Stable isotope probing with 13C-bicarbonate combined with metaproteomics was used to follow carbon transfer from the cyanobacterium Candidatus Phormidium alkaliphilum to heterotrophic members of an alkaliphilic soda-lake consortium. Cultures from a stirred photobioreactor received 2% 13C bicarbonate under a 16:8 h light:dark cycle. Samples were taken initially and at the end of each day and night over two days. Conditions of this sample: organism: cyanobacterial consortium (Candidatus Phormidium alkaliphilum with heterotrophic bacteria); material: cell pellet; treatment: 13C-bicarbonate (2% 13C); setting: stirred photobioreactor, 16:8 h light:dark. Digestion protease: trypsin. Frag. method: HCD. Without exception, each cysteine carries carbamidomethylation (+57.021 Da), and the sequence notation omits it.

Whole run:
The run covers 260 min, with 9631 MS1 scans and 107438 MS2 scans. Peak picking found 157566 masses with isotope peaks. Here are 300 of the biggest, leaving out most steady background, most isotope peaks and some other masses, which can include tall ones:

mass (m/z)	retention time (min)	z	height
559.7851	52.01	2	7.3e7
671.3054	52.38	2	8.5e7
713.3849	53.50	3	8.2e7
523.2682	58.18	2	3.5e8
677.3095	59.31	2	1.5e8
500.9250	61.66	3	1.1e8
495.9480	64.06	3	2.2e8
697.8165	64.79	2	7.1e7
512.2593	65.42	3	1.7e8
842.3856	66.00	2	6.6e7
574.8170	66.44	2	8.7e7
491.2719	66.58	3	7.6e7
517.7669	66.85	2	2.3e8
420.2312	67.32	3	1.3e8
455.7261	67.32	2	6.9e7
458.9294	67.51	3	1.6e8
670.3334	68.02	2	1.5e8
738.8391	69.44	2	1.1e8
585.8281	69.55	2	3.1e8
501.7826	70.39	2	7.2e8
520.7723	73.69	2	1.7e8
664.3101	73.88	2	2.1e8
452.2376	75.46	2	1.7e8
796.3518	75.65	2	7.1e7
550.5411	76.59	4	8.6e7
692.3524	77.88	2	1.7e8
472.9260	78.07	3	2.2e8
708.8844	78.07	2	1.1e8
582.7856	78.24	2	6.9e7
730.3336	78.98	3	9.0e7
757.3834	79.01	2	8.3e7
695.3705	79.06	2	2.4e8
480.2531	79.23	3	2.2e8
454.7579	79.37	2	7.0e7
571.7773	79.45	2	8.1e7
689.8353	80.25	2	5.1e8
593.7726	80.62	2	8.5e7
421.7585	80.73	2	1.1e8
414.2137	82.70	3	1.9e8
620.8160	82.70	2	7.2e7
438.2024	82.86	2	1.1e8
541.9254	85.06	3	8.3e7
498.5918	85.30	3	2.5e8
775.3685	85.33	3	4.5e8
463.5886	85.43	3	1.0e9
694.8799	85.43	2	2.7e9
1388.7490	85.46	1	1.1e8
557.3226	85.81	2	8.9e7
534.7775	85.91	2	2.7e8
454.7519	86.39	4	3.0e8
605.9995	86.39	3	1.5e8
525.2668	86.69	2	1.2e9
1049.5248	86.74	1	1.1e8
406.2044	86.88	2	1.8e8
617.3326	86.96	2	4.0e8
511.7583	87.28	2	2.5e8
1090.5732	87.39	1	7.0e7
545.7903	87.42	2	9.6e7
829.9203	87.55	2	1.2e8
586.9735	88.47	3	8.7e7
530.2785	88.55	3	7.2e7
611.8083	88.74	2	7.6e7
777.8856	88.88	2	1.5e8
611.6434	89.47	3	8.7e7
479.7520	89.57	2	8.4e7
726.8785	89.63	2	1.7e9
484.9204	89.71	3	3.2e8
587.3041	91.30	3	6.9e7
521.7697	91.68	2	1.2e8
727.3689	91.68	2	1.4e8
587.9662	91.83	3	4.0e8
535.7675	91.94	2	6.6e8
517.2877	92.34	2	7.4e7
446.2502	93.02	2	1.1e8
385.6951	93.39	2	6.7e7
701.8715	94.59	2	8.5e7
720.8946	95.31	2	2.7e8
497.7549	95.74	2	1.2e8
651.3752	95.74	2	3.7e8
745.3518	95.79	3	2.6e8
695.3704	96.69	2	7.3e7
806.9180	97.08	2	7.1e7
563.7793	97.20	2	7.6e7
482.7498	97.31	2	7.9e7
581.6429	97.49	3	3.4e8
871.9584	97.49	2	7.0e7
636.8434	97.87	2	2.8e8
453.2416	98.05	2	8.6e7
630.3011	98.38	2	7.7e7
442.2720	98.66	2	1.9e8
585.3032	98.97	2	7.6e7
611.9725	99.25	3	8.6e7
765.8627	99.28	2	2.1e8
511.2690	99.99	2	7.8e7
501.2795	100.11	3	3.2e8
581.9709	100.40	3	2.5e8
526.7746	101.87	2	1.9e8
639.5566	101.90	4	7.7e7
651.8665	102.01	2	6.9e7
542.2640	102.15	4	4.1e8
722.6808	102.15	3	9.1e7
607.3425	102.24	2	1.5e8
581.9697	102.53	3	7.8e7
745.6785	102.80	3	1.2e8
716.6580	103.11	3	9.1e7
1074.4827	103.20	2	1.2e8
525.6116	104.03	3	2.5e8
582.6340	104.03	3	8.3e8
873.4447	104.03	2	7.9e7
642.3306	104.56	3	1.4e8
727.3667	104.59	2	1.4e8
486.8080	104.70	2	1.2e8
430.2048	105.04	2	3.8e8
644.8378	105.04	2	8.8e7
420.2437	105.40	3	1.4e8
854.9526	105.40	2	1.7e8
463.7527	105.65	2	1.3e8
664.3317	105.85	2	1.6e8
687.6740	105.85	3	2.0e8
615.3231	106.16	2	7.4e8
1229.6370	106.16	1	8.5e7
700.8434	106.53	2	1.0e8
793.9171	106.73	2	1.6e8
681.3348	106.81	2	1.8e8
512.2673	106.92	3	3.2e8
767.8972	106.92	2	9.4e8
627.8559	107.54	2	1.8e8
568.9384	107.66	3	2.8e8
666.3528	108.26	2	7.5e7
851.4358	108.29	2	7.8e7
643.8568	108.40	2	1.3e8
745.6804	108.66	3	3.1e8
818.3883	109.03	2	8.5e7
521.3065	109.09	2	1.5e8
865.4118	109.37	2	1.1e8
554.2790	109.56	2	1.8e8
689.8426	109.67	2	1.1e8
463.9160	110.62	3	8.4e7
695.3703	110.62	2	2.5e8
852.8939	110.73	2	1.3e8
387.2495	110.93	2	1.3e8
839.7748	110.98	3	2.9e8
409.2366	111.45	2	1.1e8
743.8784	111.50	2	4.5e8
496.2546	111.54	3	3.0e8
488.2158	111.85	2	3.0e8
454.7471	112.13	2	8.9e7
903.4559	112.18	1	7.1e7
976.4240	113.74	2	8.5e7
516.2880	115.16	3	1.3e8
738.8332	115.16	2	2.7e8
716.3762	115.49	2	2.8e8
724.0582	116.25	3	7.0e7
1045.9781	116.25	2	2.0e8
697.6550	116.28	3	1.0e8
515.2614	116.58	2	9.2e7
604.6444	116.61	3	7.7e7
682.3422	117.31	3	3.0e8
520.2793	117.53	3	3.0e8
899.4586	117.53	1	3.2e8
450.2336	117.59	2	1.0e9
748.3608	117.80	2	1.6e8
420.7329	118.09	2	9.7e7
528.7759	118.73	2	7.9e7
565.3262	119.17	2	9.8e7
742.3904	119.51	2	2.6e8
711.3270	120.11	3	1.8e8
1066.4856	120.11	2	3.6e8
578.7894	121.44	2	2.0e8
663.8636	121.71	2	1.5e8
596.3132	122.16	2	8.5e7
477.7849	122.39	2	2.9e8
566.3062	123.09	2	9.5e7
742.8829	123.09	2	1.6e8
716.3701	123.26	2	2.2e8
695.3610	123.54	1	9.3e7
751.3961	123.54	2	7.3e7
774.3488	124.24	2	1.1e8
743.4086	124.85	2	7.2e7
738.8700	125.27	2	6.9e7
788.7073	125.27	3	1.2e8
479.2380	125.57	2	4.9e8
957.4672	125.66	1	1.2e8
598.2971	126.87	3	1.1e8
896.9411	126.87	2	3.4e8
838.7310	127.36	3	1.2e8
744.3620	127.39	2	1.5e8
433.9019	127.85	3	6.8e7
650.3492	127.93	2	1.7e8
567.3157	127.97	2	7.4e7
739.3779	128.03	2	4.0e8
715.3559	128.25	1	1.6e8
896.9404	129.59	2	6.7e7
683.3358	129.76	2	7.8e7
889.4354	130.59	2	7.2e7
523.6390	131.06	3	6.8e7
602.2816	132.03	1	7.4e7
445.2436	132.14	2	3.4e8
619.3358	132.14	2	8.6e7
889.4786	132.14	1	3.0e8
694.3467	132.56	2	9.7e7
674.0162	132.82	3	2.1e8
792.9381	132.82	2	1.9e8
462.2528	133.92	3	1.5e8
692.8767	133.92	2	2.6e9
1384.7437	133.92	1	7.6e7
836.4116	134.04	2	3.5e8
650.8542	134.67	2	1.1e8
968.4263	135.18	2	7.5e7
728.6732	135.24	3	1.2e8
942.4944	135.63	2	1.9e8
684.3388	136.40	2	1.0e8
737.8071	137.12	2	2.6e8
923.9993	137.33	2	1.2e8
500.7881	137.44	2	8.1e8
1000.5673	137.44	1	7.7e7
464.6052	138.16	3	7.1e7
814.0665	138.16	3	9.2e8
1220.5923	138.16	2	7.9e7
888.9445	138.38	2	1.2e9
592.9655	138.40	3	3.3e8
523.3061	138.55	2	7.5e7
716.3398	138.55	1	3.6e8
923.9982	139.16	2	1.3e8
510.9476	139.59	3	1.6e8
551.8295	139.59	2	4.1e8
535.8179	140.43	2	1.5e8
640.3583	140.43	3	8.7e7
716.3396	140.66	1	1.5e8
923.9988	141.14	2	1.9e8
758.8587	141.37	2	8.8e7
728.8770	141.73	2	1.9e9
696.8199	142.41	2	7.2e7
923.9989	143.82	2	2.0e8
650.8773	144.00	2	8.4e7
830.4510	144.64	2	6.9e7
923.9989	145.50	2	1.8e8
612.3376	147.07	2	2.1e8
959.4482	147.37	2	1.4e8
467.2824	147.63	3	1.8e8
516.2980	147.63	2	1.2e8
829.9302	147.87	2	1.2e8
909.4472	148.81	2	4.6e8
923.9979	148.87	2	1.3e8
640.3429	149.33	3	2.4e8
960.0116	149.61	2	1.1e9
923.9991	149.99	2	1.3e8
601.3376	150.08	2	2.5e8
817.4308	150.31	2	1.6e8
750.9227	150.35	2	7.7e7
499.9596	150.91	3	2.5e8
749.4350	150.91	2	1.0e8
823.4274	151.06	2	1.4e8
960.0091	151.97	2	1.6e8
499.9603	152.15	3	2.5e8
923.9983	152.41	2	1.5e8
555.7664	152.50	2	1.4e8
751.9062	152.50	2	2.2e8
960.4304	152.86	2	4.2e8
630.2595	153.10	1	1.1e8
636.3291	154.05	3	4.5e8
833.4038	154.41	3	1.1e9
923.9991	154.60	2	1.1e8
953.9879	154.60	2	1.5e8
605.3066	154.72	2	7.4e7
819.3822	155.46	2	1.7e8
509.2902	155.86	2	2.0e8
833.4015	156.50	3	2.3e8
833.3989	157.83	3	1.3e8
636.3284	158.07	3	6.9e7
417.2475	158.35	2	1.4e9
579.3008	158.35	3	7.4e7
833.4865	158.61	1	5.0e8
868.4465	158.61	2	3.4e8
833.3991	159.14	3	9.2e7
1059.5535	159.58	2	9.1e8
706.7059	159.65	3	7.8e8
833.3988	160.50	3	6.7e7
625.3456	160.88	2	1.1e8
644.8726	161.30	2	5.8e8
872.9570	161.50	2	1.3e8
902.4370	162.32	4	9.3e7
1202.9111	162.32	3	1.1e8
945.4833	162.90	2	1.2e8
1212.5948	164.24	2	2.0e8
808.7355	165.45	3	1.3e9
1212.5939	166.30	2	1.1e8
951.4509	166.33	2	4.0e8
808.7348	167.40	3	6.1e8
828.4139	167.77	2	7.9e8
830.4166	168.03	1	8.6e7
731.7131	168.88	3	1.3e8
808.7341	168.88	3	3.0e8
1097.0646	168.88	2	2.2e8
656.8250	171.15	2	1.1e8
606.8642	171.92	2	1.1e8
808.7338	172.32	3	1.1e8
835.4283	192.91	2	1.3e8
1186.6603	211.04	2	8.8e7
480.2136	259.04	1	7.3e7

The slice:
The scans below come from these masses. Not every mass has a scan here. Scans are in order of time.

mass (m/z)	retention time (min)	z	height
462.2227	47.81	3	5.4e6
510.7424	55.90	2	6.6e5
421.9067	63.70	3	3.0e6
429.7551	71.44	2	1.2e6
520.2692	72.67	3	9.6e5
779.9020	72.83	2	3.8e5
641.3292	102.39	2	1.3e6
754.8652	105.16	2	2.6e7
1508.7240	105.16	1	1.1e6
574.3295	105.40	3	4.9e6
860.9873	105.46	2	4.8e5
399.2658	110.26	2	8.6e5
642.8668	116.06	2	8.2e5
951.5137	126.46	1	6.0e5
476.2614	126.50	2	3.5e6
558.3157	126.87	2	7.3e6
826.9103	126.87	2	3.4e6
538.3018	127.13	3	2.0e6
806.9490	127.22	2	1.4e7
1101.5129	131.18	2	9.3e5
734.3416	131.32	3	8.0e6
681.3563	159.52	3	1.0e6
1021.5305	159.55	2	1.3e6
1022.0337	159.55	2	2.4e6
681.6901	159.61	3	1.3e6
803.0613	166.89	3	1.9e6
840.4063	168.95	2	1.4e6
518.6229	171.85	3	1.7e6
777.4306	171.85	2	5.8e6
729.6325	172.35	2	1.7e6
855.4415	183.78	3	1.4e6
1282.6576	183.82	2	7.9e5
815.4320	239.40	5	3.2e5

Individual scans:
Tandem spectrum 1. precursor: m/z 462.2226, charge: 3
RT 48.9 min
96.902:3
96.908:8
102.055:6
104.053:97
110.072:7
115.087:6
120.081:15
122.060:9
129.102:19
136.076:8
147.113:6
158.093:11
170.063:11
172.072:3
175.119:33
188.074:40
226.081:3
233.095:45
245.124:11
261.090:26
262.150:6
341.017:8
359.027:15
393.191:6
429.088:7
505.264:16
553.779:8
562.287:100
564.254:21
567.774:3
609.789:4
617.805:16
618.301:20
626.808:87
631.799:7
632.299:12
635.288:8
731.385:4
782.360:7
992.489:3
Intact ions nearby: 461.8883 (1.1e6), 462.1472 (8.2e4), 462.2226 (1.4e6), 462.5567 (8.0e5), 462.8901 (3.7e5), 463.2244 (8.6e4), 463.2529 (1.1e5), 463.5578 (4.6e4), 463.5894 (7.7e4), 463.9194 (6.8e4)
Ranking: no reliable match

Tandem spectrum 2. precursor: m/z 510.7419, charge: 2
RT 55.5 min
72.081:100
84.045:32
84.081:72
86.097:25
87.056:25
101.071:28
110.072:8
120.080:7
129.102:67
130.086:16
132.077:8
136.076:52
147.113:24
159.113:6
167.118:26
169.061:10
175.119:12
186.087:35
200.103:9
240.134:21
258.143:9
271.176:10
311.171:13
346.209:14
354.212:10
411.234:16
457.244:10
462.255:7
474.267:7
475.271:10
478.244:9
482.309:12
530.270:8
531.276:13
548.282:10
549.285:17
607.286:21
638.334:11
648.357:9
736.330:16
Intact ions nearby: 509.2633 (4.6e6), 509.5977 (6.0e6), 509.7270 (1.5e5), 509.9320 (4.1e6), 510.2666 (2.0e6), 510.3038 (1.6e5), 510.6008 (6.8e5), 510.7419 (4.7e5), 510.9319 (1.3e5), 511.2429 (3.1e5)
Ranking:
1. ANVEEAMTR (prob. 99%)
Identified fragments:
| m/z | ion |
|---|---|
| 72.08 | immonium V |
| 84.05 | immonium E-H2O |
| 87.06 | immonium N |
| 169.06 | b2-NH3 |
| 175.12 | y1 |
| 186.09 | b2 |
| 478.24 | y4 |
| 607.29 | y5 |
| 736.33 | y6 |

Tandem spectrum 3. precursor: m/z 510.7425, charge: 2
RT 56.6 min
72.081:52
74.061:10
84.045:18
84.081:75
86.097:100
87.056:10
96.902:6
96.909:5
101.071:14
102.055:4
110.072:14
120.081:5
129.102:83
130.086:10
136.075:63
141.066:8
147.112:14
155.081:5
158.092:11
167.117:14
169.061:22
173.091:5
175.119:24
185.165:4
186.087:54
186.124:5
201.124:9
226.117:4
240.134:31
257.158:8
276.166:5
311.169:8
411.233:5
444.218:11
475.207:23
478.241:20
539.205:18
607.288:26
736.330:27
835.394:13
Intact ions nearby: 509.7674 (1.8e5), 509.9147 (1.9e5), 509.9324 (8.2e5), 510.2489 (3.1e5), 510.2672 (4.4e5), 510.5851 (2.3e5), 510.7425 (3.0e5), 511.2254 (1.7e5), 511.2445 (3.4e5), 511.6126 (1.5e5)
Same precursor as scan 2. Recurring here: scan 2's b2, y1, y4, y5 and y6.
Ranking:
1. ANVEEAMTR (prob. 99%)
Identified fragments:
| m/z | ion |
|---|---|
| 72.08 | immonium V |
| 74.06 | immonium T |
| 84.05 | immonium E-H2O |
| 87.06 | immonium N |
| 102.06 | immonium E |
| 158.09 | a2 |
| 169.06 | b2-NH3 |
| 175.12 | y1 |
| 186.09 | b2 |
| 257.16 | a3 |
| 276.17 | y2 |
| 478.24 | y4 |
| 607.29 | y5 |
| 736.33 | y6 |
| 835.39 | y7 |

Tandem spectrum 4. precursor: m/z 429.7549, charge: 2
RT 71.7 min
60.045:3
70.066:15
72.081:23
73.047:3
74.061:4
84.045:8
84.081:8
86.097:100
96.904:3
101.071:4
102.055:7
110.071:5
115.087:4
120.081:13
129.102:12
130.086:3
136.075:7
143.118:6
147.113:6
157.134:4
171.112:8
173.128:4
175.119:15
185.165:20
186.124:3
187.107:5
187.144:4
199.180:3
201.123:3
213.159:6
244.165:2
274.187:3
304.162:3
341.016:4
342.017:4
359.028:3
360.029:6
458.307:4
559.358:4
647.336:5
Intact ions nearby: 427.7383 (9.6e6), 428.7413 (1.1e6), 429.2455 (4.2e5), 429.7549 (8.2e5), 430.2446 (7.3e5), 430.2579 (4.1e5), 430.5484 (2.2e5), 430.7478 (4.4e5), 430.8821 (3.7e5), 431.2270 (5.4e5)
Ranking:
1. LGETAIVR (prob. 98%)
Identified fragments:
| m/z | ion |
|---|---|
| 72.08 | immonium V |
| 74.06 | immonium T |
| 84.05 | immonium E-H2O |
| 86.10 | immonium L/I |
| 102.06 | immonium E |
| 143.12 | a2 |
| 171.11 | b2 |
| 175.12 | y1 |
| 185.17 | int IV-CO |
| 213.16 | int IV |
| 274.19 | y2 |
| 458.31 | y4 |
| 559.36 | y5 |

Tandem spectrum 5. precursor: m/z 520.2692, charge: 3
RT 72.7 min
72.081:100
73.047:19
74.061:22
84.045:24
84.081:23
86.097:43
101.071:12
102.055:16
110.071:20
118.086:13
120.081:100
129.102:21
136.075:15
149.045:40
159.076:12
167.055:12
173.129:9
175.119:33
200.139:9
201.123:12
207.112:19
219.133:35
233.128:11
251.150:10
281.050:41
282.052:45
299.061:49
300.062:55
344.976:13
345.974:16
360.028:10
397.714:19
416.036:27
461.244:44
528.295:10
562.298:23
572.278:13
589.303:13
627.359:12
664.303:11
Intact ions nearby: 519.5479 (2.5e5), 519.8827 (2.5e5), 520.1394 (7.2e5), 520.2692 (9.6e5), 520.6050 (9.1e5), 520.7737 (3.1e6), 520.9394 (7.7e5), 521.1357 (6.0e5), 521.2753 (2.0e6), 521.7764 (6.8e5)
Ranking:
1. KNWVVVDEQGQTR (prob. 90%)
Identified fragments:
| m/z | ion |
|---|---|
| 72.08 | immonium V |
| 74.06 | immonium T |
| 84.05 | immonium E-H2O |
| 84.08 | immonium K-NH3 |
| 101.07 | immonium Q |
| 102.06 | immonium E |
| 175.12 | y1 |
| 461.24 | y4 |
| 528.30 | b4 |
| 572.28 | y5-NH3 |
| 589.30 | y5 |
| 627.36 | b5 |

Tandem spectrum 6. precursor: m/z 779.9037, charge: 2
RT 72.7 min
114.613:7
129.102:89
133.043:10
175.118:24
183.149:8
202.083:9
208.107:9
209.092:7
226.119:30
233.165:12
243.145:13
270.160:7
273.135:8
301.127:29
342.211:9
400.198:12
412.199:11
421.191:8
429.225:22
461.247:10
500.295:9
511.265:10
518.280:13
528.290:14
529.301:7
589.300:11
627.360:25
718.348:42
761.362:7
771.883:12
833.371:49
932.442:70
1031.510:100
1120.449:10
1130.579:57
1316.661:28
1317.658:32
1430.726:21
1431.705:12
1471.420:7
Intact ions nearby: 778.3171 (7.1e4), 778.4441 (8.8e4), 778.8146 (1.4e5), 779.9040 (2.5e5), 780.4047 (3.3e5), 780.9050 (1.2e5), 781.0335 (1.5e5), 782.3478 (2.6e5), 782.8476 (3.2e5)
The same neutral mass as scan 5, at another charge and at about the same time. Shared peaks include that scan's b4, b5, y1, y4 and y5.
Ranking:
1. KNWVVVDEQGQTR (prob. 99%)
Identified fragments:
| m/z | ion |
|---|---|
| 175.12 | y1 |
| 226.12 | b2-NH3 |
| 243.15 | b2 |
| 273.14 | int NW-CO |
| 301.13 | int NW |
| 400.20 | int NWV |
| 412.20 | b3-NH3 |
| 429.23 | b3 |
| 461.25 | y4 |
| 500.30 | a4 |
| 511.27 | b4-NH3 |
| 528.29 | b4 |
| 589.30 | y5 |
| 627.36 | b5 |
| 718.35 | y6 |
| 833.37 | y7 |
| 932.44 | y8 |
| 1031.51 | y9 |
| 1130.58 | y10 |
| 1316.66 | y11 |
| 1317.66 | y11 isotope |

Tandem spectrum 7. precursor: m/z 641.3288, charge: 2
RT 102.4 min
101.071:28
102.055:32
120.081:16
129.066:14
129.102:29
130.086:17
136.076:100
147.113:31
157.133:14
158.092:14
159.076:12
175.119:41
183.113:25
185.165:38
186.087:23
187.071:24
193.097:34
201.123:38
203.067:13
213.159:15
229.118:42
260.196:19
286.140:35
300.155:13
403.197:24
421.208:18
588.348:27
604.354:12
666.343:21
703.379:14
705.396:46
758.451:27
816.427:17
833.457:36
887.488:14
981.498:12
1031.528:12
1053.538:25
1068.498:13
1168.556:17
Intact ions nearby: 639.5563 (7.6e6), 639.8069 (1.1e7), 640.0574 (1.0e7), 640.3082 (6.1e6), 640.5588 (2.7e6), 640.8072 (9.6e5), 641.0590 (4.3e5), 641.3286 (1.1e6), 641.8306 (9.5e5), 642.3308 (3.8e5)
Ranking:
1. SSGYEGIAVSVGR (prob. 55%)
2. something unlisted (prob. 45%)
Identified fragments:
| m/z | ion |
|---|---|
| 102.06 | immonium E |
| 136.08 | immonium Y |
| 158.09 | y1-NH3 |
| 175.12 | y1 |
| 300.16 | int EGI |
| 588.35 | y6 |
| 758.45 | y8 |
| 887.49 | y9 |

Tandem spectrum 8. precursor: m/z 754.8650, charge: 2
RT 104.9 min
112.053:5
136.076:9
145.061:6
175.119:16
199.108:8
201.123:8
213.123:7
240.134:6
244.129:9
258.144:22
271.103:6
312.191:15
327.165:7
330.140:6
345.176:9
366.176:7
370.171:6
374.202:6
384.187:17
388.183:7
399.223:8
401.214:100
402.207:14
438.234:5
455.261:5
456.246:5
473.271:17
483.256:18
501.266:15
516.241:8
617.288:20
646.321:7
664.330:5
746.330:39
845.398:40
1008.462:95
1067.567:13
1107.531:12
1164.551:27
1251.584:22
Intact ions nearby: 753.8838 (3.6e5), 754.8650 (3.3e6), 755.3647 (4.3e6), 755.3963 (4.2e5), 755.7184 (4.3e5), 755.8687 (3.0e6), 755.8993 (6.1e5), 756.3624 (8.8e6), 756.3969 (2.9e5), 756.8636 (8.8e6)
Ranking:
1. SGLSGVYVETDPER (prob. 99%)
Identified fragments:
| m/z | ion |
|---|---|
| 136.08 | immonium Y |
| 145.06 | b2 |
| 175.12 | y1 |
| 201.12 | int LS |
| 240.13 | b3-H2O |
| 244.13 | int SGV |
| 258.14 | b3 |
| 327.17 | b4-H2O |
| 345.18 | b4 |
| 384.19 | b5-H2O |
| 401.21 | y3 |
| 473.27 | a6 |
| 483.26 | b6-H2O |
| 501.27 | b6 |
| 516.24 | y4 |
| 617.29 | y5 |
| 646.32 | b7-H2O |
| 664.33 | b7 |
| 746.33 | y6 |
| 845.40 | y7 |
| 1008.46 | y8 |
| 1107.53 | y9 |
| 1164.55 | y10 |
| 1251.58 | y11 |

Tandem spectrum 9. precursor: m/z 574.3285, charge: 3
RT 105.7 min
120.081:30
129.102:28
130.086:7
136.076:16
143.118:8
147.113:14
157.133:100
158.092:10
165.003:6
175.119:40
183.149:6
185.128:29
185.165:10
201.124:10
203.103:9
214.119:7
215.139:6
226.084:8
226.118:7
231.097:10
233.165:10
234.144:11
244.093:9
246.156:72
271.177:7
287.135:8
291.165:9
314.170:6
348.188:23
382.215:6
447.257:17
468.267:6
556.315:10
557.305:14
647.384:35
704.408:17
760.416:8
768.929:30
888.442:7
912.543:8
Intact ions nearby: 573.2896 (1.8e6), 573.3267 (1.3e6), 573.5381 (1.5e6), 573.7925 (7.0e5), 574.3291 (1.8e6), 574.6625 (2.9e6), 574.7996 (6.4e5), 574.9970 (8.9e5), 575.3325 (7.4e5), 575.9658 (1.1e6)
Ranking:
1. AIENPQRPLAAIVGGSK (prob. 99%)
Identified fragments:
| m/z | ion |
|---|---|
| 129.10 | y1-H2O |
| 130.09 | y1-NH3 |
| 147.11 | y1 |
| 157.13 | a2 |
| 185.13 | b2 |
| 214.12 | int VGG |
| 226.08 | int EN-H2O |
| 226.12 | int PQ |
| 234.14 | y2 |
| 244.09 | int EN |
| 291.17 | y3 |
| 314.17 | b3 |
| 348.19 | y4 |
| 447.26 | y5 |
| 647.38 | y13++ |
| 704.41 | y14++ |
| 760.42 | y15-NH3++ |
| 768.93 | y15++ |
| 912.54 | y10 |

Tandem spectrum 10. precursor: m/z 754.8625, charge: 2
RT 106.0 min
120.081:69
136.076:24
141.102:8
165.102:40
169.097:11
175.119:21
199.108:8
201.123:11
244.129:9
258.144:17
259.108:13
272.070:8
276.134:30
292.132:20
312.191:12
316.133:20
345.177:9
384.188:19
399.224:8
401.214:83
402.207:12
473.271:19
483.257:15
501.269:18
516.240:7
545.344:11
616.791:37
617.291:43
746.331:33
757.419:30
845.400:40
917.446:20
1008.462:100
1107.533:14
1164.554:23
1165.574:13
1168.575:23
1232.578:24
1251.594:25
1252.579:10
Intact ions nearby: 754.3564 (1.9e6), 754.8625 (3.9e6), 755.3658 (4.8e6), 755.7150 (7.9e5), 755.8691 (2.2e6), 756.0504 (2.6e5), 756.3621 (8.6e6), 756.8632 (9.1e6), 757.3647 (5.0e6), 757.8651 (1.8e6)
The same precursor as scan 8. Recurring here: scan 8's y4, y5, y6, y7, y8, y9, y10 and y11.
Ranking:
1. SGLSGVYVETDPER (prob. 99%)
Identified fragments:
| m/z | ion |
|---|---|
| 136.08 | immonium Y |
| 175.12 | y1 |
| 201.12 | int LS |
| 244.13 | int SGV |
| 258.14 | b3 |
| 345.18 | b4 |
| 384.19 | b5-H2O |
| 401.21 | y3 |
| 473.27 | a6 |
| 483.26 | b6-H2O |
| 501.27 | b6 |
| 516.24 | y4 |
| 617.29 | y5 |
| 746.33 | y6 |
| 845.40 | y7 |
| 1008.46 | y8 |
| 1107.53 | y9 |
| 1164.55 | y10 |
| 1251.59 | y11 |

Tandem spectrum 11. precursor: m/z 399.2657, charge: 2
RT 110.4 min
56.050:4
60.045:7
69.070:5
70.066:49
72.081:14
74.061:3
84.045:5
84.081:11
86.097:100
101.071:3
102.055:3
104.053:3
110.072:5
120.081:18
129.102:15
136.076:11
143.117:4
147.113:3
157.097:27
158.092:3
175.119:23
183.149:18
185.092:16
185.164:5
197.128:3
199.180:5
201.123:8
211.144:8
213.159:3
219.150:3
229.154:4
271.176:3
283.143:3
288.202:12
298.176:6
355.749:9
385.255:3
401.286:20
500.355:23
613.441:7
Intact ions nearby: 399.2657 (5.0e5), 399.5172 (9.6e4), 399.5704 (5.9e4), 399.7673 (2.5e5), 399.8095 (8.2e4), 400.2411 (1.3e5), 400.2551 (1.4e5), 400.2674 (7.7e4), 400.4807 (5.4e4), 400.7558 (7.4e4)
Ranking:
1. SPIVLLR (prob. 99%)
Identified fragments:
| m/z | ion |
|---|---|
| 60.05 | a1 |
| 70.07 | immonium P |
| 72.08 | immonium V |
| 86.10 | immonium L/I |
| 157.10 | a2 |
| 158.09 | y1-NH3 |
| 175.12 | y1 |
| 183.15 | int PI-CO |
| 185.09 | b2 |
| 185.16 | int IV-CO |
| 211.14 | int PI |
| 213.16 | int IV |
| 271.18 | y2-NH3 |
| 288.20 | y2 |
| 298.18 | b3 |
| 355.75 | y6++ |
| 401.29 | y3 |
| 500.36 | y4 |
| 613.44 | y5 |

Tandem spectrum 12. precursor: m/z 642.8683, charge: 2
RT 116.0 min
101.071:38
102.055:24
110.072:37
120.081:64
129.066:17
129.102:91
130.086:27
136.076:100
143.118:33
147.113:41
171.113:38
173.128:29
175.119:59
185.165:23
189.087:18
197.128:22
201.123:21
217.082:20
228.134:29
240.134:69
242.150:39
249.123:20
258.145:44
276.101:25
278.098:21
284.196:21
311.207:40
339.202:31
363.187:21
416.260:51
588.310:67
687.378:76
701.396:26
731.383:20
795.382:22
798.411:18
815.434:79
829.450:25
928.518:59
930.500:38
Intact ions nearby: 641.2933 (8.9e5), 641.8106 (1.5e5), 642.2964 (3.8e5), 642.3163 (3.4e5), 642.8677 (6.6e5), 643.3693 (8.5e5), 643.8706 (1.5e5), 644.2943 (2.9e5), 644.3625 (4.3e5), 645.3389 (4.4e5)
Ranking:
1. VGTVLQVGDGIAR (prob. 99%)
Identified fragments:
| m/z | ion |
|---|---|
| 101.07 | immonium Q |
| 129.10 | a2 |
| 143.12 | int GI-CO |
| 171.11 | int GI |
| 173.13 | int TV-CO |
| 175.12 | y1 |
| 201.12 | int TV |
| 228.13 | int QV |
| 240.13 | b3-H2O |
| 242.15 | int LQ |
| 258.15 | b3 |
| 339.20 | b4-H2O |
| 416.26 | y4 |
| 588.31 | y6 |
| 687.38 | y7 |
| 798.41 | y8-NH3 |
| 815.43 | y8 |
| 928.52 | y9 |

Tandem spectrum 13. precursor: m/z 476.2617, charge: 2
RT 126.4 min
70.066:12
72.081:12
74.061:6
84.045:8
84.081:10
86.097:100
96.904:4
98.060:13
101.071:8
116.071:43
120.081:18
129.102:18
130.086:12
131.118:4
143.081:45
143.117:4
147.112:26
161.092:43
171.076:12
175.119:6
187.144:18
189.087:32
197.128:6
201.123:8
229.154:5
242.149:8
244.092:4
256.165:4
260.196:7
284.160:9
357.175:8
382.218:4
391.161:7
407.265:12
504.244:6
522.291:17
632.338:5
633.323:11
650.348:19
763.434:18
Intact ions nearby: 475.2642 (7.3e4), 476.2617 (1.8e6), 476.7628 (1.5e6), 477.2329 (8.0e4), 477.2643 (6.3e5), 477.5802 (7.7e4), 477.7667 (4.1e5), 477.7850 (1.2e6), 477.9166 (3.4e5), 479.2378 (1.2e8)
Ranking:
1. STLQDFLK (prob. 99%)
Identified fragments:
| m/z | ion |
|---|---|
| 74.06 | immonium T |
| 84.05 | immonium Q-NH3 |
| 84.08 | immonium K-NH3 |
| 86.10 | immonium L/I |
| 101.07 | immonium Q |
| 120.08 | immonium F |
| 129.10 | y1-H2O |
| 130.09 | y1-NH3 |
| 147.11 | y1 |
| 161.09 | a2 |
| 171.08 | b2-H2O |
| 189.09 | b2 |
| 242.15 | int LQ |
| 244.09 | int QD |
| 260.20 | y2 |
| 284.16 | b3-H2O |
| 357.18 | int LQD |
| 382.22 | y6++ |
| 391.16 | int QDF |
| 407.27 | y3 |
| 504.24 | int LQDF |
| 522.29 | y4 |
| 632.34 | y5-H2O |
| 633.32 | y5-NH3 |
| 650.35 | y5 |
| 763.43 | y6 |

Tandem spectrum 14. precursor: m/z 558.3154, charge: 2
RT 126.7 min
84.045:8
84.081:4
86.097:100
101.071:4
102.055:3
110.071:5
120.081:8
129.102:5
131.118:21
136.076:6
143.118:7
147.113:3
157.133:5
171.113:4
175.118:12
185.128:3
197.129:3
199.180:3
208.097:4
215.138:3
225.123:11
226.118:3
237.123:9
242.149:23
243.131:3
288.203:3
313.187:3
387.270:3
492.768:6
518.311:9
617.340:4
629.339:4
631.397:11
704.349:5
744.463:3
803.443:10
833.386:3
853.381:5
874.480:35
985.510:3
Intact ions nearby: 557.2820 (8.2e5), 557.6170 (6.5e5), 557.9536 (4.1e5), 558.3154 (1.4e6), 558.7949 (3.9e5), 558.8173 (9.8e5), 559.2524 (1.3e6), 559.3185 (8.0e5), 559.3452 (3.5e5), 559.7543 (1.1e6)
Ranking:
1. QLAAAFPEIR (prob. 25%)
2. something unlisted (prob. 75%)
Identified fragments:
| m/z | ion |
|---|---|
| 84.05 | immonium E-H2O |
| 86.10 | immonium L/I |
| 101.07 | a1 |
| 102.06 | immonium E |
| 120.08 | immonium F |
| 157.13 | int LA-CO |
| 175.12 | y1 |
| 185.13 | int LA |
| 225.12 | b2-NH3 |
| 242.15 | b2 |
| 288.20 | y2 |
| 313.19 | b3 |
| 803.44 | y7 |
| 874.48 | y8 |

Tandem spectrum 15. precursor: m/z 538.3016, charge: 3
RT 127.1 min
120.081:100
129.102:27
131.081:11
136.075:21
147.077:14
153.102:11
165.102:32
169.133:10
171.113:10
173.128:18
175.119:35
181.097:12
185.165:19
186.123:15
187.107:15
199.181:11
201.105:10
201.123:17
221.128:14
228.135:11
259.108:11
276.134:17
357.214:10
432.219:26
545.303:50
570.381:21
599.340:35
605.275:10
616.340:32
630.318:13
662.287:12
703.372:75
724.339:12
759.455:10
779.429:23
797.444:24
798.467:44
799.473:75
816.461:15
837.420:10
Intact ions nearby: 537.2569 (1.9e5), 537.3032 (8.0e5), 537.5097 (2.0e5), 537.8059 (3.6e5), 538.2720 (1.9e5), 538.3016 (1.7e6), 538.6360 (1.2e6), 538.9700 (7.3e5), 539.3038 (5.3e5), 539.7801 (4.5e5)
Ranking:
1. IVNQGNEVLVETLGK (prob. 60%)
2. something unlisted (prob. 40%)
Identified fragments:
| m/z | ion |
|---|---|
| 129.10 | y1-H2O |
| 185.17 | a2 |
| 186.12 | y2-H2O |
| 187.11 | y2-NH3 |
| 201.12 | y4-NH3++ |
| 759.46 | y7 |
| 837.42 | b8-NH3 |

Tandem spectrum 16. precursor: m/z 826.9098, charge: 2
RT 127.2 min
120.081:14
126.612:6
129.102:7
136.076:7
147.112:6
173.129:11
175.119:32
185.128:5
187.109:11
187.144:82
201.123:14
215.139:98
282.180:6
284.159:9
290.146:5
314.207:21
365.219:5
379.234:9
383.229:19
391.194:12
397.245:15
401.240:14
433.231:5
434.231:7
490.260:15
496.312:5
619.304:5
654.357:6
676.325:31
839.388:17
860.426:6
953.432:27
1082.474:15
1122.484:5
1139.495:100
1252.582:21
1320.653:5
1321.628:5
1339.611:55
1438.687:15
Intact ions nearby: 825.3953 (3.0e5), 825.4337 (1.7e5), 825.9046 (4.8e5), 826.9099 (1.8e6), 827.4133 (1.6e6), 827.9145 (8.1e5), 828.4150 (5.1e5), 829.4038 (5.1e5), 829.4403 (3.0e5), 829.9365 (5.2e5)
Ranking:
1. TLVSLGENYGEVTDR (prob. 99%)
Identified fragments:
| m/z | ion |
|---|---|
| 136.08 | immonium Y |
| 173.13 | int SL-CO |
| 175.12 | y1 |
| 187.11 | int VS |
| 187.14 | a2 |
| 201.12 | int SL |
| 215.14 | b2 |
| 290.15 | y2 |
| 314.21 | b3 |
| 383.23 | b4-H2O |
| 391.19 | y3 |
| 401.24 | b4 |
| 490.26 | y4 |
| 496.31 | b5-H2O |
| 619.30 | y5 |
| 676.33 | y6 |
| 839.39 | y7 |
| 953.43 | y8 |
| 1082.47 | y9 |
| 1139.50 | y10 |
| 1252.58 | y11 |
| 1339.61 | y12 |
| 1438.69 | y13 |

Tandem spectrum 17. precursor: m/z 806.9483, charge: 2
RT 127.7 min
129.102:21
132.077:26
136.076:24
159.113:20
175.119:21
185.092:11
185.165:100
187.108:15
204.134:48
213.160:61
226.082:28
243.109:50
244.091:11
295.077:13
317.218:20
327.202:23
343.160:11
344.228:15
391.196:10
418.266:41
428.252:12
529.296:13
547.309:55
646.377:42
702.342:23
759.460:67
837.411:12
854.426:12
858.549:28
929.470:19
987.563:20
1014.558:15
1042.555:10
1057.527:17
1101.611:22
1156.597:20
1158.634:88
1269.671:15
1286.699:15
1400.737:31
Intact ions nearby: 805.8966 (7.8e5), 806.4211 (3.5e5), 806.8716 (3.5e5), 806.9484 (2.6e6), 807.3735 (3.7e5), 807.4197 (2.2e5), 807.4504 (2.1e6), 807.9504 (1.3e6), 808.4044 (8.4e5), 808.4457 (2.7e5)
Ranking:
1. IVNQGNEVLVETLGK (prob. 99%)
Identified fragments:
| m/z | ion |
|---|---|
| 129.10 | y1-H2O |
| 185.17 | a2 |
| 187.11 | y2-NH3 |
| 204.13 | y2 |
| 213.16 | b2 |
| 226.08 | int NE-H2O |
| 243.11 | int NQ |
| 244.09 | int NE |
| 317.22 | y3 |
| 327.20 | b3 |
| 343.16 | int NEV |
| 418.27 | y4 |
| 529.30 | y5-H2O |
| 547.31 | y5 |
| 646.38 | y6 |
| 759.46 | y7 |
| 837.41 | b8-NH3 |
| 987.56 | y9 |
| 1101.61 | y10 |
| 1158.63 | y11 |
| 1269.67 | y12-NH3 |
| 1286.70 | y12 |
| 1400.74 | y13 |

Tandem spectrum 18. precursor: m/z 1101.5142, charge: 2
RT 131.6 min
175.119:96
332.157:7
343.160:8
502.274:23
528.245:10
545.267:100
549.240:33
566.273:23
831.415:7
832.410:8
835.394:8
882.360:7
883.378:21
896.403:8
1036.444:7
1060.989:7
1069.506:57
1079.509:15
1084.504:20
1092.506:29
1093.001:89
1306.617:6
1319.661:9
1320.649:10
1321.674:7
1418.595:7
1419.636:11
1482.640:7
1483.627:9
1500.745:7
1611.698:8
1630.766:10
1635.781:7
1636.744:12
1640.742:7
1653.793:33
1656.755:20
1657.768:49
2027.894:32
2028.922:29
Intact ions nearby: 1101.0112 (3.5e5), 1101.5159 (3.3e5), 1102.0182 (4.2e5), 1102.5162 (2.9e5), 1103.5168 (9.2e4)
Ranking:
1. NYRDGFEGAYLLQ(deam)EPGTDR (prob. 50%)
2. NYRDGFEGAYLLQEPGTDR via the M+1 peak (prob. 5%)
3. something unlisted (prob. 45%)
The extra dalton could be deamidation or an isotope peak.
Identified fragments, assuming the first:
| m/z | ion |
|---|---|
| 175.12 | y1 |
| 528.25 | y5-NH3 |
| 545.27 | y5 |
| 549.24 | b4 |
| 882.36 | b7 |
| 1092.51 | p-H2O++ |
| 1093.00 | p-NH3++ |
| 1320.65 | y12 |
| 1635.78 | y15-H2O |
| 1636.74 | y15-NH3 |
| 1640.74 | b14-NH3 |
| 1653.79 | y15 |
| 1657.77 | b14 |
| 2027.89 | b18 |

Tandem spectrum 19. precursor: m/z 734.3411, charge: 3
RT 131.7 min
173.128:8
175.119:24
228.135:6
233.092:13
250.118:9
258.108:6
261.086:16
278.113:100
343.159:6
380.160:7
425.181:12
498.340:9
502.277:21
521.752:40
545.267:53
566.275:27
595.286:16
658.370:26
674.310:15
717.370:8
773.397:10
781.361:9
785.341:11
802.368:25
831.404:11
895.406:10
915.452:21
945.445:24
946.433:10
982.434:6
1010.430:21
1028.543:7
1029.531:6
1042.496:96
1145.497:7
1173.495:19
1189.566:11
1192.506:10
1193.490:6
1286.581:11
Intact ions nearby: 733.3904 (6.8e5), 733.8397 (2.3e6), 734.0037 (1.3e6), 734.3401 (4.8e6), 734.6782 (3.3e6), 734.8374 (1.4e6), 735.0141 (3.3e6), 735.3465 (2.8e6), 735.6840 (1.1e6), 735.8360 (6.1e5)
Ranking:
1. NYRDGFEGAYLLQEPGTDR (prob. 90%)
Identified fragments:
| m/z | ion |
|---|---|
| 175.12 | y1 |
| 250.12 | a2 |
| 258.11 | int QE |
| 261.09 | b2-NH3 |
| 278.11 | b2 |
| 545.27 | y5 |
| 674.31 | y6 |
| 785.34 | y7-NH3 |
| 802.37 | y7 |
| 915.45 | y8 |
| 982.43 | a9 |
| 1010.43 | b9 |
| 1028.54 | y9 |
| 1145.50 | a10 |
| 1173.50 | b10 |
| 1286.58 | b11 |

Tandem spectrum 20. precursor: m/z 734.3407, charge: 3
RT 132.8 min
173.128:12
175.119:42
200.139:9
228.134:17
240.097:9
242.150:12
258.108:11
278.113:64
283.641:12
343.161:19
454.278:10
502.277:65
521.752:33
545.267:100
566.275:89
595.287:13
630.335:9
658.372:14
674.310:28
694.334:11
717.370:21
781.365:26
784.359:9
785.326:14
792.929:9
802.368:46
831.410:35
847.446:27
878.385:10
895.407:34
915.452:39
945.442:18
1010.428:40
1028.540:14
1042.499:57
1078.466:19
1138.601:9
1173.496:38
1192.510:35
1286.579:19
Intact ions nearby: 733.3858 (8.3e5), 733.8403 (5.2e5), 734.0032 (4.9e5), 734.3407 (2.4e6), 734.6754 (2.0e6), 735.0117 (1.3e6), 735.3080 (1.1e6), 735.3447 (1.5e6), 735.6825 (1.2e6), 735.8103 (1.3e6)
Same precursor as scan 19. Recurring here: scan 19's b10, b11, y1, y5, y6, y7, y8 and y9.
Ranking:
1. NYRDGFEGAYLLQEPGTDR (prob. 90%)
Identified fragments:
| m/z | ion |
|---|---|
| 175.12 | y1 |
| 240.10 | int EGA-H2O |
| 258.11 | int EGA |
| 278.11 | b2 |
| 545.27 | y5 |
| 674.31 | y6 |
| 784.36 | y7-H2O |
| 802.37 | y7 |
| 915.45 | y8 |
| 1010.43 | b9 |
| 1028.54 | y9 |
| 1173.50 | b10 |
| 1286.58 | b11 |

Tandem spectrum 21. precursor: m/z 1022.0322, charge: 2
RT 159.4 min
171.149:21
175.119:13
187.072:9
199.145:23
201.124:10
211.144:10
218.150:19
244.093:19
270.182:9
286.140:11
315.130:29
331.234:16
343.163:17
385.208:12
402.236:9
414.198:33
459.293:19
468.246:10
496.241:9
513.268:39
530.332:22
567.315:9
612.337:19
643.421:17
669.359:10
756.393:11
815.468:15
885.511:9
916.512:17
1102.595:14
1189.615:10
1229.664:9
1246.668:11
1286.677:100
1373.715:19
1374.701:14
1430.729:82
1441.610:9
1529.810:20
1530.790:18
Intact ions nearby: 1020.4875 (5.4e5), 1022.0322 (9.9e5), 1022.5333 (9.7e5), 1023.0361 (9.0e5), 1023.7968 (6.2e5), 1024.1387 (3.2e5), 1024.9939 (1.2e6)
Ranking:
1. VVADQVGSPSWTGDIAGAIAK via the M+1 peak (prob. 99%)
Identified fragments:
| m/z | ion |
|---|---|
| 171.15 | a2 |
| 187.07 | int AD |
| 199.15 | b2 |
| 201.12 | y2-NH3 |
| 218.15 | y2 |
| 244.09 | int DQ |
| 270.18 | b3 |
| 286.14 | int VAD |
| 315.13 | int ADQ |
| 331.23 | y3 |
| 343.16 | int DQV |
| 385.21 | b4 |
| 414.20 | int VADQ |
| 459.29 | y5 |
| 496.24 | b5-NH3 |
| 513.27 | b5 |
| 530.33 | y6 |
| 612.34 | b6 |
| 643.42 | y7 |
| 669.36 | b7 |
| 756.39 | b8 |
| 815.47 | y9 |
| 916.51 | y10 |
| 1102.60 | y11 |
| 1189.62 | y12 |
| 1286.68 | y13 |
| 1373.72 | y14 |
| 1430.73 | y15 |
| 1529.81 | y16 |

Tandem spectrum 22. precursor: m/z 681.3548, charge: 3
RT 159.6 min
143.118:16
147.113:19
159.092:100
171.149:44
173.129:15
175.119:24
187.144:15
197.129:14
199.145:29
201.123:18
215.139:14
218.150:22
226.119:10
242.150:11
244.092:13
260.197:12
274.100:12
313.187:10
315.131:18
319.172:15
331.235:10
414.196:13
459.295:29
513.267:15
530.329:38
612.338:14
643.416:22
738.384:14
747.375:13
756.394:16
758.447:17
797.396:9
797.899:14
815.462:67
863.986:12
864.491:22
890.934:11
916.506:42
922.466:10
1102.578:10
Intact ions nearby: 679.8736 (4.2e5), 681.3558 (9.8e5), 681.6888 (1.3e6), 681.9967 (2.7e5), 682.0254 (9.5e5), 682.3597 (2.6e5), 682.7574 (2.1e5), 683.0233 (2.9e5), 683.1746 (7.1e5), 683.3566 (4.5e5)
Ranking:
1. VVADQVGSPSWTGDIAGAIAK (prob. 99%)
Identified fragments:
| m/z | ion |
|---|---|
| 147.11 | y1 |
| 159.09 | immonium W |
| 171.15 | a2 |
| 199.15 | b2 |
| 201.12 | y2-NH3 |
| 218.15 | y2 |
| 242.15 | int IAG |
| 244.09 | int DQ |
| 313.19 | int IAGA |
| 315.13 | int ADQ |
| 331.24 | y3 |
| 414.20 | int VADQ |
| 459.30 | y5 |
| 513.27 | b5 |
| 530.33 | y6 |
| 612.34 | b6 |
| 643.42 | y7 |
| 738.38 | b8-H2O |
| 756.39 | b8 |
| 758.45 | y8 |
| 815.46 | y9 |
| 916.51 | y10 |
| 922.47 | y19++ |
| 1102.58 | y11 |

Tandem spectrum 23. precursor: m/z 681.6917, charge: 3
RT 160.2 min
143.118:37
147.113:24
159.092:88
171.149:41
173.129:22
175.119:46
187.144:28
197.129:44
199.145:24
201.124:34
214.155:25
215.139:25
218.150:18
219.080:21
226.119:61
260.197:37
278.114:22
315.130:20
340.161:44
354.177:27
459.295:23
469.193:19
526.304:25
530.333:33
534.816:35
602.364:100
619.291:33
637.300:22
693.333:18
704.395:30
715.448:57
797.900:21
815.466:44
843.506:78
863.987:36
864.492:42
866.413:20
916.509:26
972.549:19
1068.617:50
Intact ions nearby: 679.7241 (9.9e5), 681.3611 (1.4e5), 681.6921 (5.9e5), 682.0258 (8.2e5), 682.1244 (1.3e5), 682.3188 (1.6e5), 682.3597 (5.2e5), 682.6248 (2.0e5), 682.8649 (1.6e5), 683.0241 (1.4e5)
Ranking:
1. VVADQVGSPSWTGDIAGAIAK via the M+1 peak (prob. 90%)
Identified fragments:
| m/z | ion |
|---|---|
| 147.11 | y1 |
| 159.09 | immonium W |
| 171.15 | a2 |
| 199.15 | b2 |
| 201.12 | y2-NH3 |
| 218.15 | y2 |
| 315.13 | int ADQ |
| 459.30 | y5 |
| 530.33 | y6 |
| 815.47 | y9 |
| 916.51 | y10 |

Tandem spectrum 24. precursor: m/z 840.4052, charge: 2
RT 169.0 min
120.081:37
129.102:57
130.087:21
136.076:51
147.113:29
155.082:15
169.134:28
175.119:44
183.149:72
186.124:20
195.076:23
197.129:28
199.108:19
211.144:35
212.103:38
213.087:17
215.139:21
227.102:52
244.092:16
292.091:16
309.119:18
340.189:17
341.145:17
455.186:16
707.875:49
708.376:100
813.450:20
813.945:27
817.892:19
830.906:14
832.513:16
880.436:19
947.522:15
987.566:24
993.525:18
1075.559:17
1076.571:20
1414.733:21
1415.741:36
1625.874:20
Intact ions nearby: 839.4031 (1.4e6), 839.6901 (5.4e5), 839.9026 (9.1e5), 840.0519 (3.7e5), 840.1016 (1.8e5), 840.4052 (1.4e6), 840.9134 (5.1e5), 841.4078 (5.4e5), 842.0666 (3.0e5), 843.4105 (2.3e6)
Ranking:
1. DTAGNEVIAEAIDYAK (prob. 60%)
2. something unlisted (prob. 40%)
Identified fragments:
| m/z | ion |
|---|---|
| 129.10 | y1-H2O |
| 130.09 | y1-NH3 |
| 136.08 | immonium Y |
| 147.11 | y1 |
| 880.44 | y8 |
| 993.53 | y9 |
| 1075.56 | y10-NH3 |
| 1076.57 | y10-NH3 isotope |

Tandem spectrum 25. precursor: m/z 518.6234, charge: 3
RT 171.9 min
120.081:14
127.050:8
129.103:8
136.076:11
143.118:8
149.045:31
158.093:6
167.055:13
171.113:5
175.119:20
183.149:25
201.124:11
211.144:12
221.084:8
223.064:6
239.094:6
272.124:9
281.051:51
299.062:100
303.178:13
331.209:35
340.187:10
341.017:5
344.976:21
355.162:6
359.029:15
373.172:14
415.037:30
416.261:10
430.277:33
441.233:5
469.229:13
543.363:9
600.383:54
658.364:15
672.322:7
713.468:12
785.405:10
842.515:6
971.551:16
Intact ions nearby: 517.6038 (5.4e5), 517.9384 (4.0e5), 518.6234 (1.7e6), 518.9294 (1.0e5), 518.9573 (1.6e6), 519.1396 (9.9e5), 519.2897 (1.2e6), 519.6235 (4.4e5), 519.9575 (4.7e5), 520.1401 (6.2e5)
Ranking:
1. GDVTPIEEIGLVGVR (prob. 99%)
Identified fragments:
| m/z | ion |
|---|---|
| 158.09 | y1-NH3 |
| 175.12 | y1 |
| 272.12 | b3 |
| 331.21 | y3 |
| 340.19 | int PIE |
| 355.16 | b4-H2O |
| 373.17 | b4 |
| 430.28 | y4 |
| 441.23 | int TPIE |
| 469.23 | int PIEE |
| 543.36 | y5 |
| 600.38 | y6 |
| 713.47 | y7 |
| 842.52 | y8 |
| 971.55 | y9 |

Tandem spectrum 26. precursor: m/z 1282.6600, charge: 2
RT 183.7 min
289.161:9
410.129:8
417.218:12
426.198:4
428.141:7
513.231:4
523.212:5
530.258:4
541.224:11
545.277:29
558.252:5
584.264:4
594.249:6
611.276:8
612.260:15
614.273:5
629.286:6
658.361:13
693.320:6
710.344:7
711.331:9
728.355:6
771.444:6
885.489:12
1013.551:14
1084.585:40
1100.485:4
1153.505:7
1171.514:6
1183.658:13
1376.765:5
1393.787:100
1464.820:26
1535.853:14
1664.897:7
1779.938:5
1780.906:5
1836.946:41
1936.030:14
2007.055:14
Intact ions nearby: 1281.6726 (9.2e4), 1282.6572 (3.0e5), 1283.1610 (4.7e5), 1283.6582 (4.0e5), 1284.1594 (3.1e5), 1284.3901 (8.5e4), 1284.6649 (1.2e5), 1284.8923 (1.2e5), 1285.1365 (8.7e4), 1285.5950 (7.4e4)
Ranking:
1. NN(deam)GTGIAVGDEAAPLIANNLIQQNR (prob. 98%)
Identified fragments:
| m/z | ion |
|---|---|
| 289.16 | y2 |
| 417.22 | y3 |
| 428.14 | b5-NH3 |
| 530.26 | a6 |
| 541.22 | b6-NH3 |
| 545.28 | y4 |
| 558.25 | b6 |
| 611.28 | b7-H2O |
| 612.26 | b7-NH3 |
| 629.29 | b7 |
| 658.36 | y5 |
| 710.34 | b8-H2O |
| 711.33 | b8-NH3 |
| 728.36 | b8 |
| 771.44 | y6 |
| 885.49 | y7 |
| 1100.49 | b12 |
| 1153.51 | b13-H2O |
| 1171.51 | b13 |
| 1183.66 | y10 |
| 1376.77 | y12-NH3 |
| 1393.79 | y12 |
| 1464.82 | y13 |
| 1535.85 | y14 |
| 1664.90 | y15 |
| 1779.94 | y16 |
| 1836.95 | y17 |
| 1936.03 | y18 |
| 2007.06 | y19 |

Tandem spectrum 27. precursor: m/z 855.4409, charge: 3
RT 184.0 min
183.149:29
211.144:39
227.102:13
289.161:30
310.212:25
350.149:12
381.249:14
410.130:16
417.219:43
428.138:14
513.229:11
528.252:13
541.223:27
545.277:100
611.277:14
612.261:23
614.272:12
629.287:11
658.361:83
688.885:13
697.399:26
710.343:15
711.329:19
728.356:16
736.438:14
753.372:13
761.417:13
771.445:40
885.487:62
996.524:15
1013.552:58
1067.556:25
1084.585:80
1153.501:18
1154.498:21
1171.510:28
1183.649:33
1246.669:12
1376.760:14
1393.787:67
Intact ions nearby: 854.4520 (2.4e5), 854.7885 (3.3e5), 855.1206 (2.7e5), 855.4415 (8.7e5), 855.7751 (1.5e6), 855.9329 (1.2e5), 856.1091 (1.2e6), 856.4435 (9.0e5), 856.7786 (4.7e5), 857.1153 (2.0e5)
Same neutral mass as scan 26, at another charge and at about the same time. The peaks in common include scan 26's y2, y3, y4, y5, y6, y7, y10 and y12.
Ranking:
1. NN(deam)GTGIAVGDEAAPLIANNLIQQNR (prob. 85%)
2. something unlisted (prob. 15%)
Identified fragments:
| m/z | ion |
|---|---|
| 183.15 | int PL-CO |
| 211.14 | int PL |
| 289.16 | y2 |
| 417.22 | y3 |
| 428.14 | b5-NH3 |
| 528.25 | y4-NH3 |
| 541.22 | b6-NH3 |
| 545.28 | y4 |
| 611.28 | b7-H2O |
| 612.26 | b7-NH3 |
| 629.29 | b7 |
| 658.36 | y5 |
| 688.89 | y12-NH3++ |
| 697.40 | y12++ |
| 710.34 | b8-H2O |
| 711.33 | b8-NH3 |
| 728.36 | b8 |
| 771.45 | y6 |
| 885.49 | y7 |
| 1153.50 | b13-H2O |
| 1154.50 | b13-NH3 |
| 1171.51 | b13 |
| 1183.65 | y10 |
| 1376.76 | y12-NH3 |
| 1393.79 | y12 |

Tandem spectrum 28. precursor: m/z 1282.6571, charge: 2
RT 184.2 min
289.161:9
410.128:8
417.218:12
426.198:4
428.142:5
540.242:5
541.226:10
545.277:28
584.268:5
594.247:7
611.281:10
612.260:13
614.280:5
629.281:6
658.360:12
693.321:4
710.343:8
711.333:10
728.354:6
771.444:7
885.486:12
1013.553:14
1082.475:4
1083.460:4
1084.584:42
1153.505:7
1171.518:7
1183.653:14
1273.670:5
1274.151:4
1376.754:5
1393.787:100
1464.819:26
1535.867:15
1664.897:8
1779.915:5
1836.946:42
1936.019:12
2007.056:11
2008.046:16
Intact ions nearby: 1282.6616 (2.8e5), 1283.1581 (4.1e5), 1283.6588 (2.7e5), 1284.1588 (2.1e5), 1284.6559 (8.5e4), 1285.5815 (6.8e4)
The same neutral mass as scan 27, in a different charge state and at about the same time. The peaks in common include that scan's y2, y3, y4, y5, y6, y7, y10 and y12.
Ranking:
1. NN(deam)GTGIAVGDEAAPLIANNLIQQNR (prob. 98%)
Identified fragments:
| m/z | ion |
|---|---|
| 289.16 | y2 |
| 417.22 | y3 |
| 428.14 | b5-NH3 |
| 540.24 | b6-H2O |
| 541.23 | b6-NH3 |
| 545.28 | y4 |
| 611.28 | b7-H2O |
| 612.26 | b7-NH3 |
| 629.28 | b7 |
| 658.36 | y5 |
| 710.34 | b8-H2O |
| 711.33 | b8-NH3 |
| 728.35 | b8 |
| 771.44 | y6 |
| 885.49 | y7 |
| 1082.48 | b12-H2O |
| 1083.46 | b12-NH3 |
| 1153.51 | b13-H2O |
| 1171.52 | b13 |
| 1183.65 | y10 |
| 1376.75 | y12-NH3 |
| 1393.79 | y12 |
| 1464.82 | y13 |
| 1535.87 | y14 |
| 1664.90 | y15 |
| 1779.92 | y16 |
| 1836.95 | y17 |
| 1936.02 | y18 |
| 2007.06 | y19 |
| 2008.05 | y19 isotope |

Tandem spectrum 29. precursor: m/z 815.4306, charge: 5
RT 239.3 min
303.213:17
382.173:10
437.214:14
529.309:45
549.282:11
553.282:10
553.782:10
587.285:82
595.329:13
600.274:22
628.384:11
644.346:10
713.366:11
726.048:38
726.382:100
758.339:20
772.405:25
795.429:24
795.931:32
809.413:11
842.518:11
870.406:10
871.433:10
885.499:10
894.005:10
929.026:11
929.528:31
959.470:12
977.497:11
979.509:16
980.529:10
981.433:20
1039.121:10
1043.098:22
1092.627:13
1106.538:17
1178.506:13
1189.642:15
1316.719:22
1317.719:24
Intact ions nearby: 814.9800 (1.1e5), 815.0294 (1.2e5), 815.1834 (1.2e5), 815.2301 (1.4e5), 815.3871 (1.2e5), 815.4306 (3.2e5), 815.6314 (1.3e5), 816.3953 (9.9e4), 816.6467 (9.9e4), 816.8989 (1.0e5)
Ranking:
1. QTVSTHLNLEMAATEEM(ox)VTLALDLKPDYVTLVPEKR via the M+1 peak (prob. 35%)
2. QTVSTHLNLEM(ox)AATEEMVTLALDLKPDYVTLVPEKR via the M+1 peak (prob. 25%)
3. something unlisted (prob. 40%)
The fragments leave the site open.
Identified fragments, assuming the first:
| m/z | ion |
|---|---|
| 303.21 | y2 |
| 529.31 | y4 |
| 553.28 | b10-H2O++ |
| 553.78 | b10-NH3++ |
| 628.38 | y5 |
| 842.52 | y7 |
| 929.03 | y16++ |
| 929.53 | y16++ isotope |
| 977.50 | b9-NH3 |
| 1106.54 | b10-NH3 |
| 1316.72 | y11 |
| 1317.72 | y11 isotope |

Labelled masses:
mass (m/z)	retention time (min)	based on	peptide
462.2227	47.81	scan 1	not assigned
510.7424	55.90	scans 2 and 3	ANVEEAMTR
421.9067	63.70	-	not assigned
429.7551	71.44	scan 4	LGETAIVR
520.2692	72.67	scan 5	KNWVVVDEQGQTR
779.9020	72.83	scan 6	KNWVVVDEQGQTR
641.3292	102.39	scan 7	SSGYEGIAVSVGR (uncertain)
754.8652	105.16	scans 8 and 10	SGLSGVYVETDPER
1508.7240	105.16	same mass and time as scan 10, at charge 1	SGLSGVYVETDPER
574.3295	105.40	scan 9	AIENPQRPLAAIVGGSK
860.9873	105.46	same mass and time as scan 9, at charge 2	AIENPQRPLAAIVGGSK
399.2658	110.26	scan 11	SPIVLLR
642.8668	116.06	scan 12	VGTVLQVGDGIAR
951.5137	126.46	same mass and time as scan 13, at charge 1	STLQDFLK
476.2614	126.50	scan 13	STLQDFLK
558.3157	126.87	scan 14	QLAAAFPEIR (only a guess)
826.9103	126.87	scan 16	TLVSLGENYGEVTDR
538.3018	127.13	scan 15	IVNQGNEVLVETLGK (uncertain)
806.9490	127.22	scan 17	IVNQGNEVLVETLGK
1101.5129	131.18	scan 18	NYRDGFEGAYLLQ(deam)EPGTDR (only a guess)
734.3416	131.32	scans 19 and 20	NYRDGFEGAYLLQEPGTDR
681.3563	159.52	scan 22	VVADQVGSPSWTGDIAGAIAK
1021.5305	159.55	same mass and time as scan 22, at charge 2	VVADQVGSPSWTGDIAGAIAK
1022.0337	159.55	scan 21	VVADQVGSPSWTGDIAGAIAK via the M+1 peak
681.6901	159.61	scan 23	VVADQVGSPSWTGDIAGAIAK via the M+1 peak
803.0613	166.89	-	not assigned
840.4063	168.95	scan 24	DTAGNEVIAEAIDYAK (uncertain)
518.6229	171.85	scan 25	GDVTPIEEIGLVGVR
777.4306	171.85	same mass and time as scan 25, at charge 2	GDVTPIEEIGLVGVR
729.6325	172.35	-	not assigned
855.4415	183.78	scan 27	NN(deam)GTGIAVGDEAAPLIANNLIQQNR
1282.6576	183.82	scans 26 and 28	NN(deam)GTGIAVGDEAAPLIANNLIQQNR
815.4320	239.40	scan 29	QTVSTHLNLEMAATEEM(ox)VTLALDLKPDYVTLVPEKR via the M+1 peak (only a guess)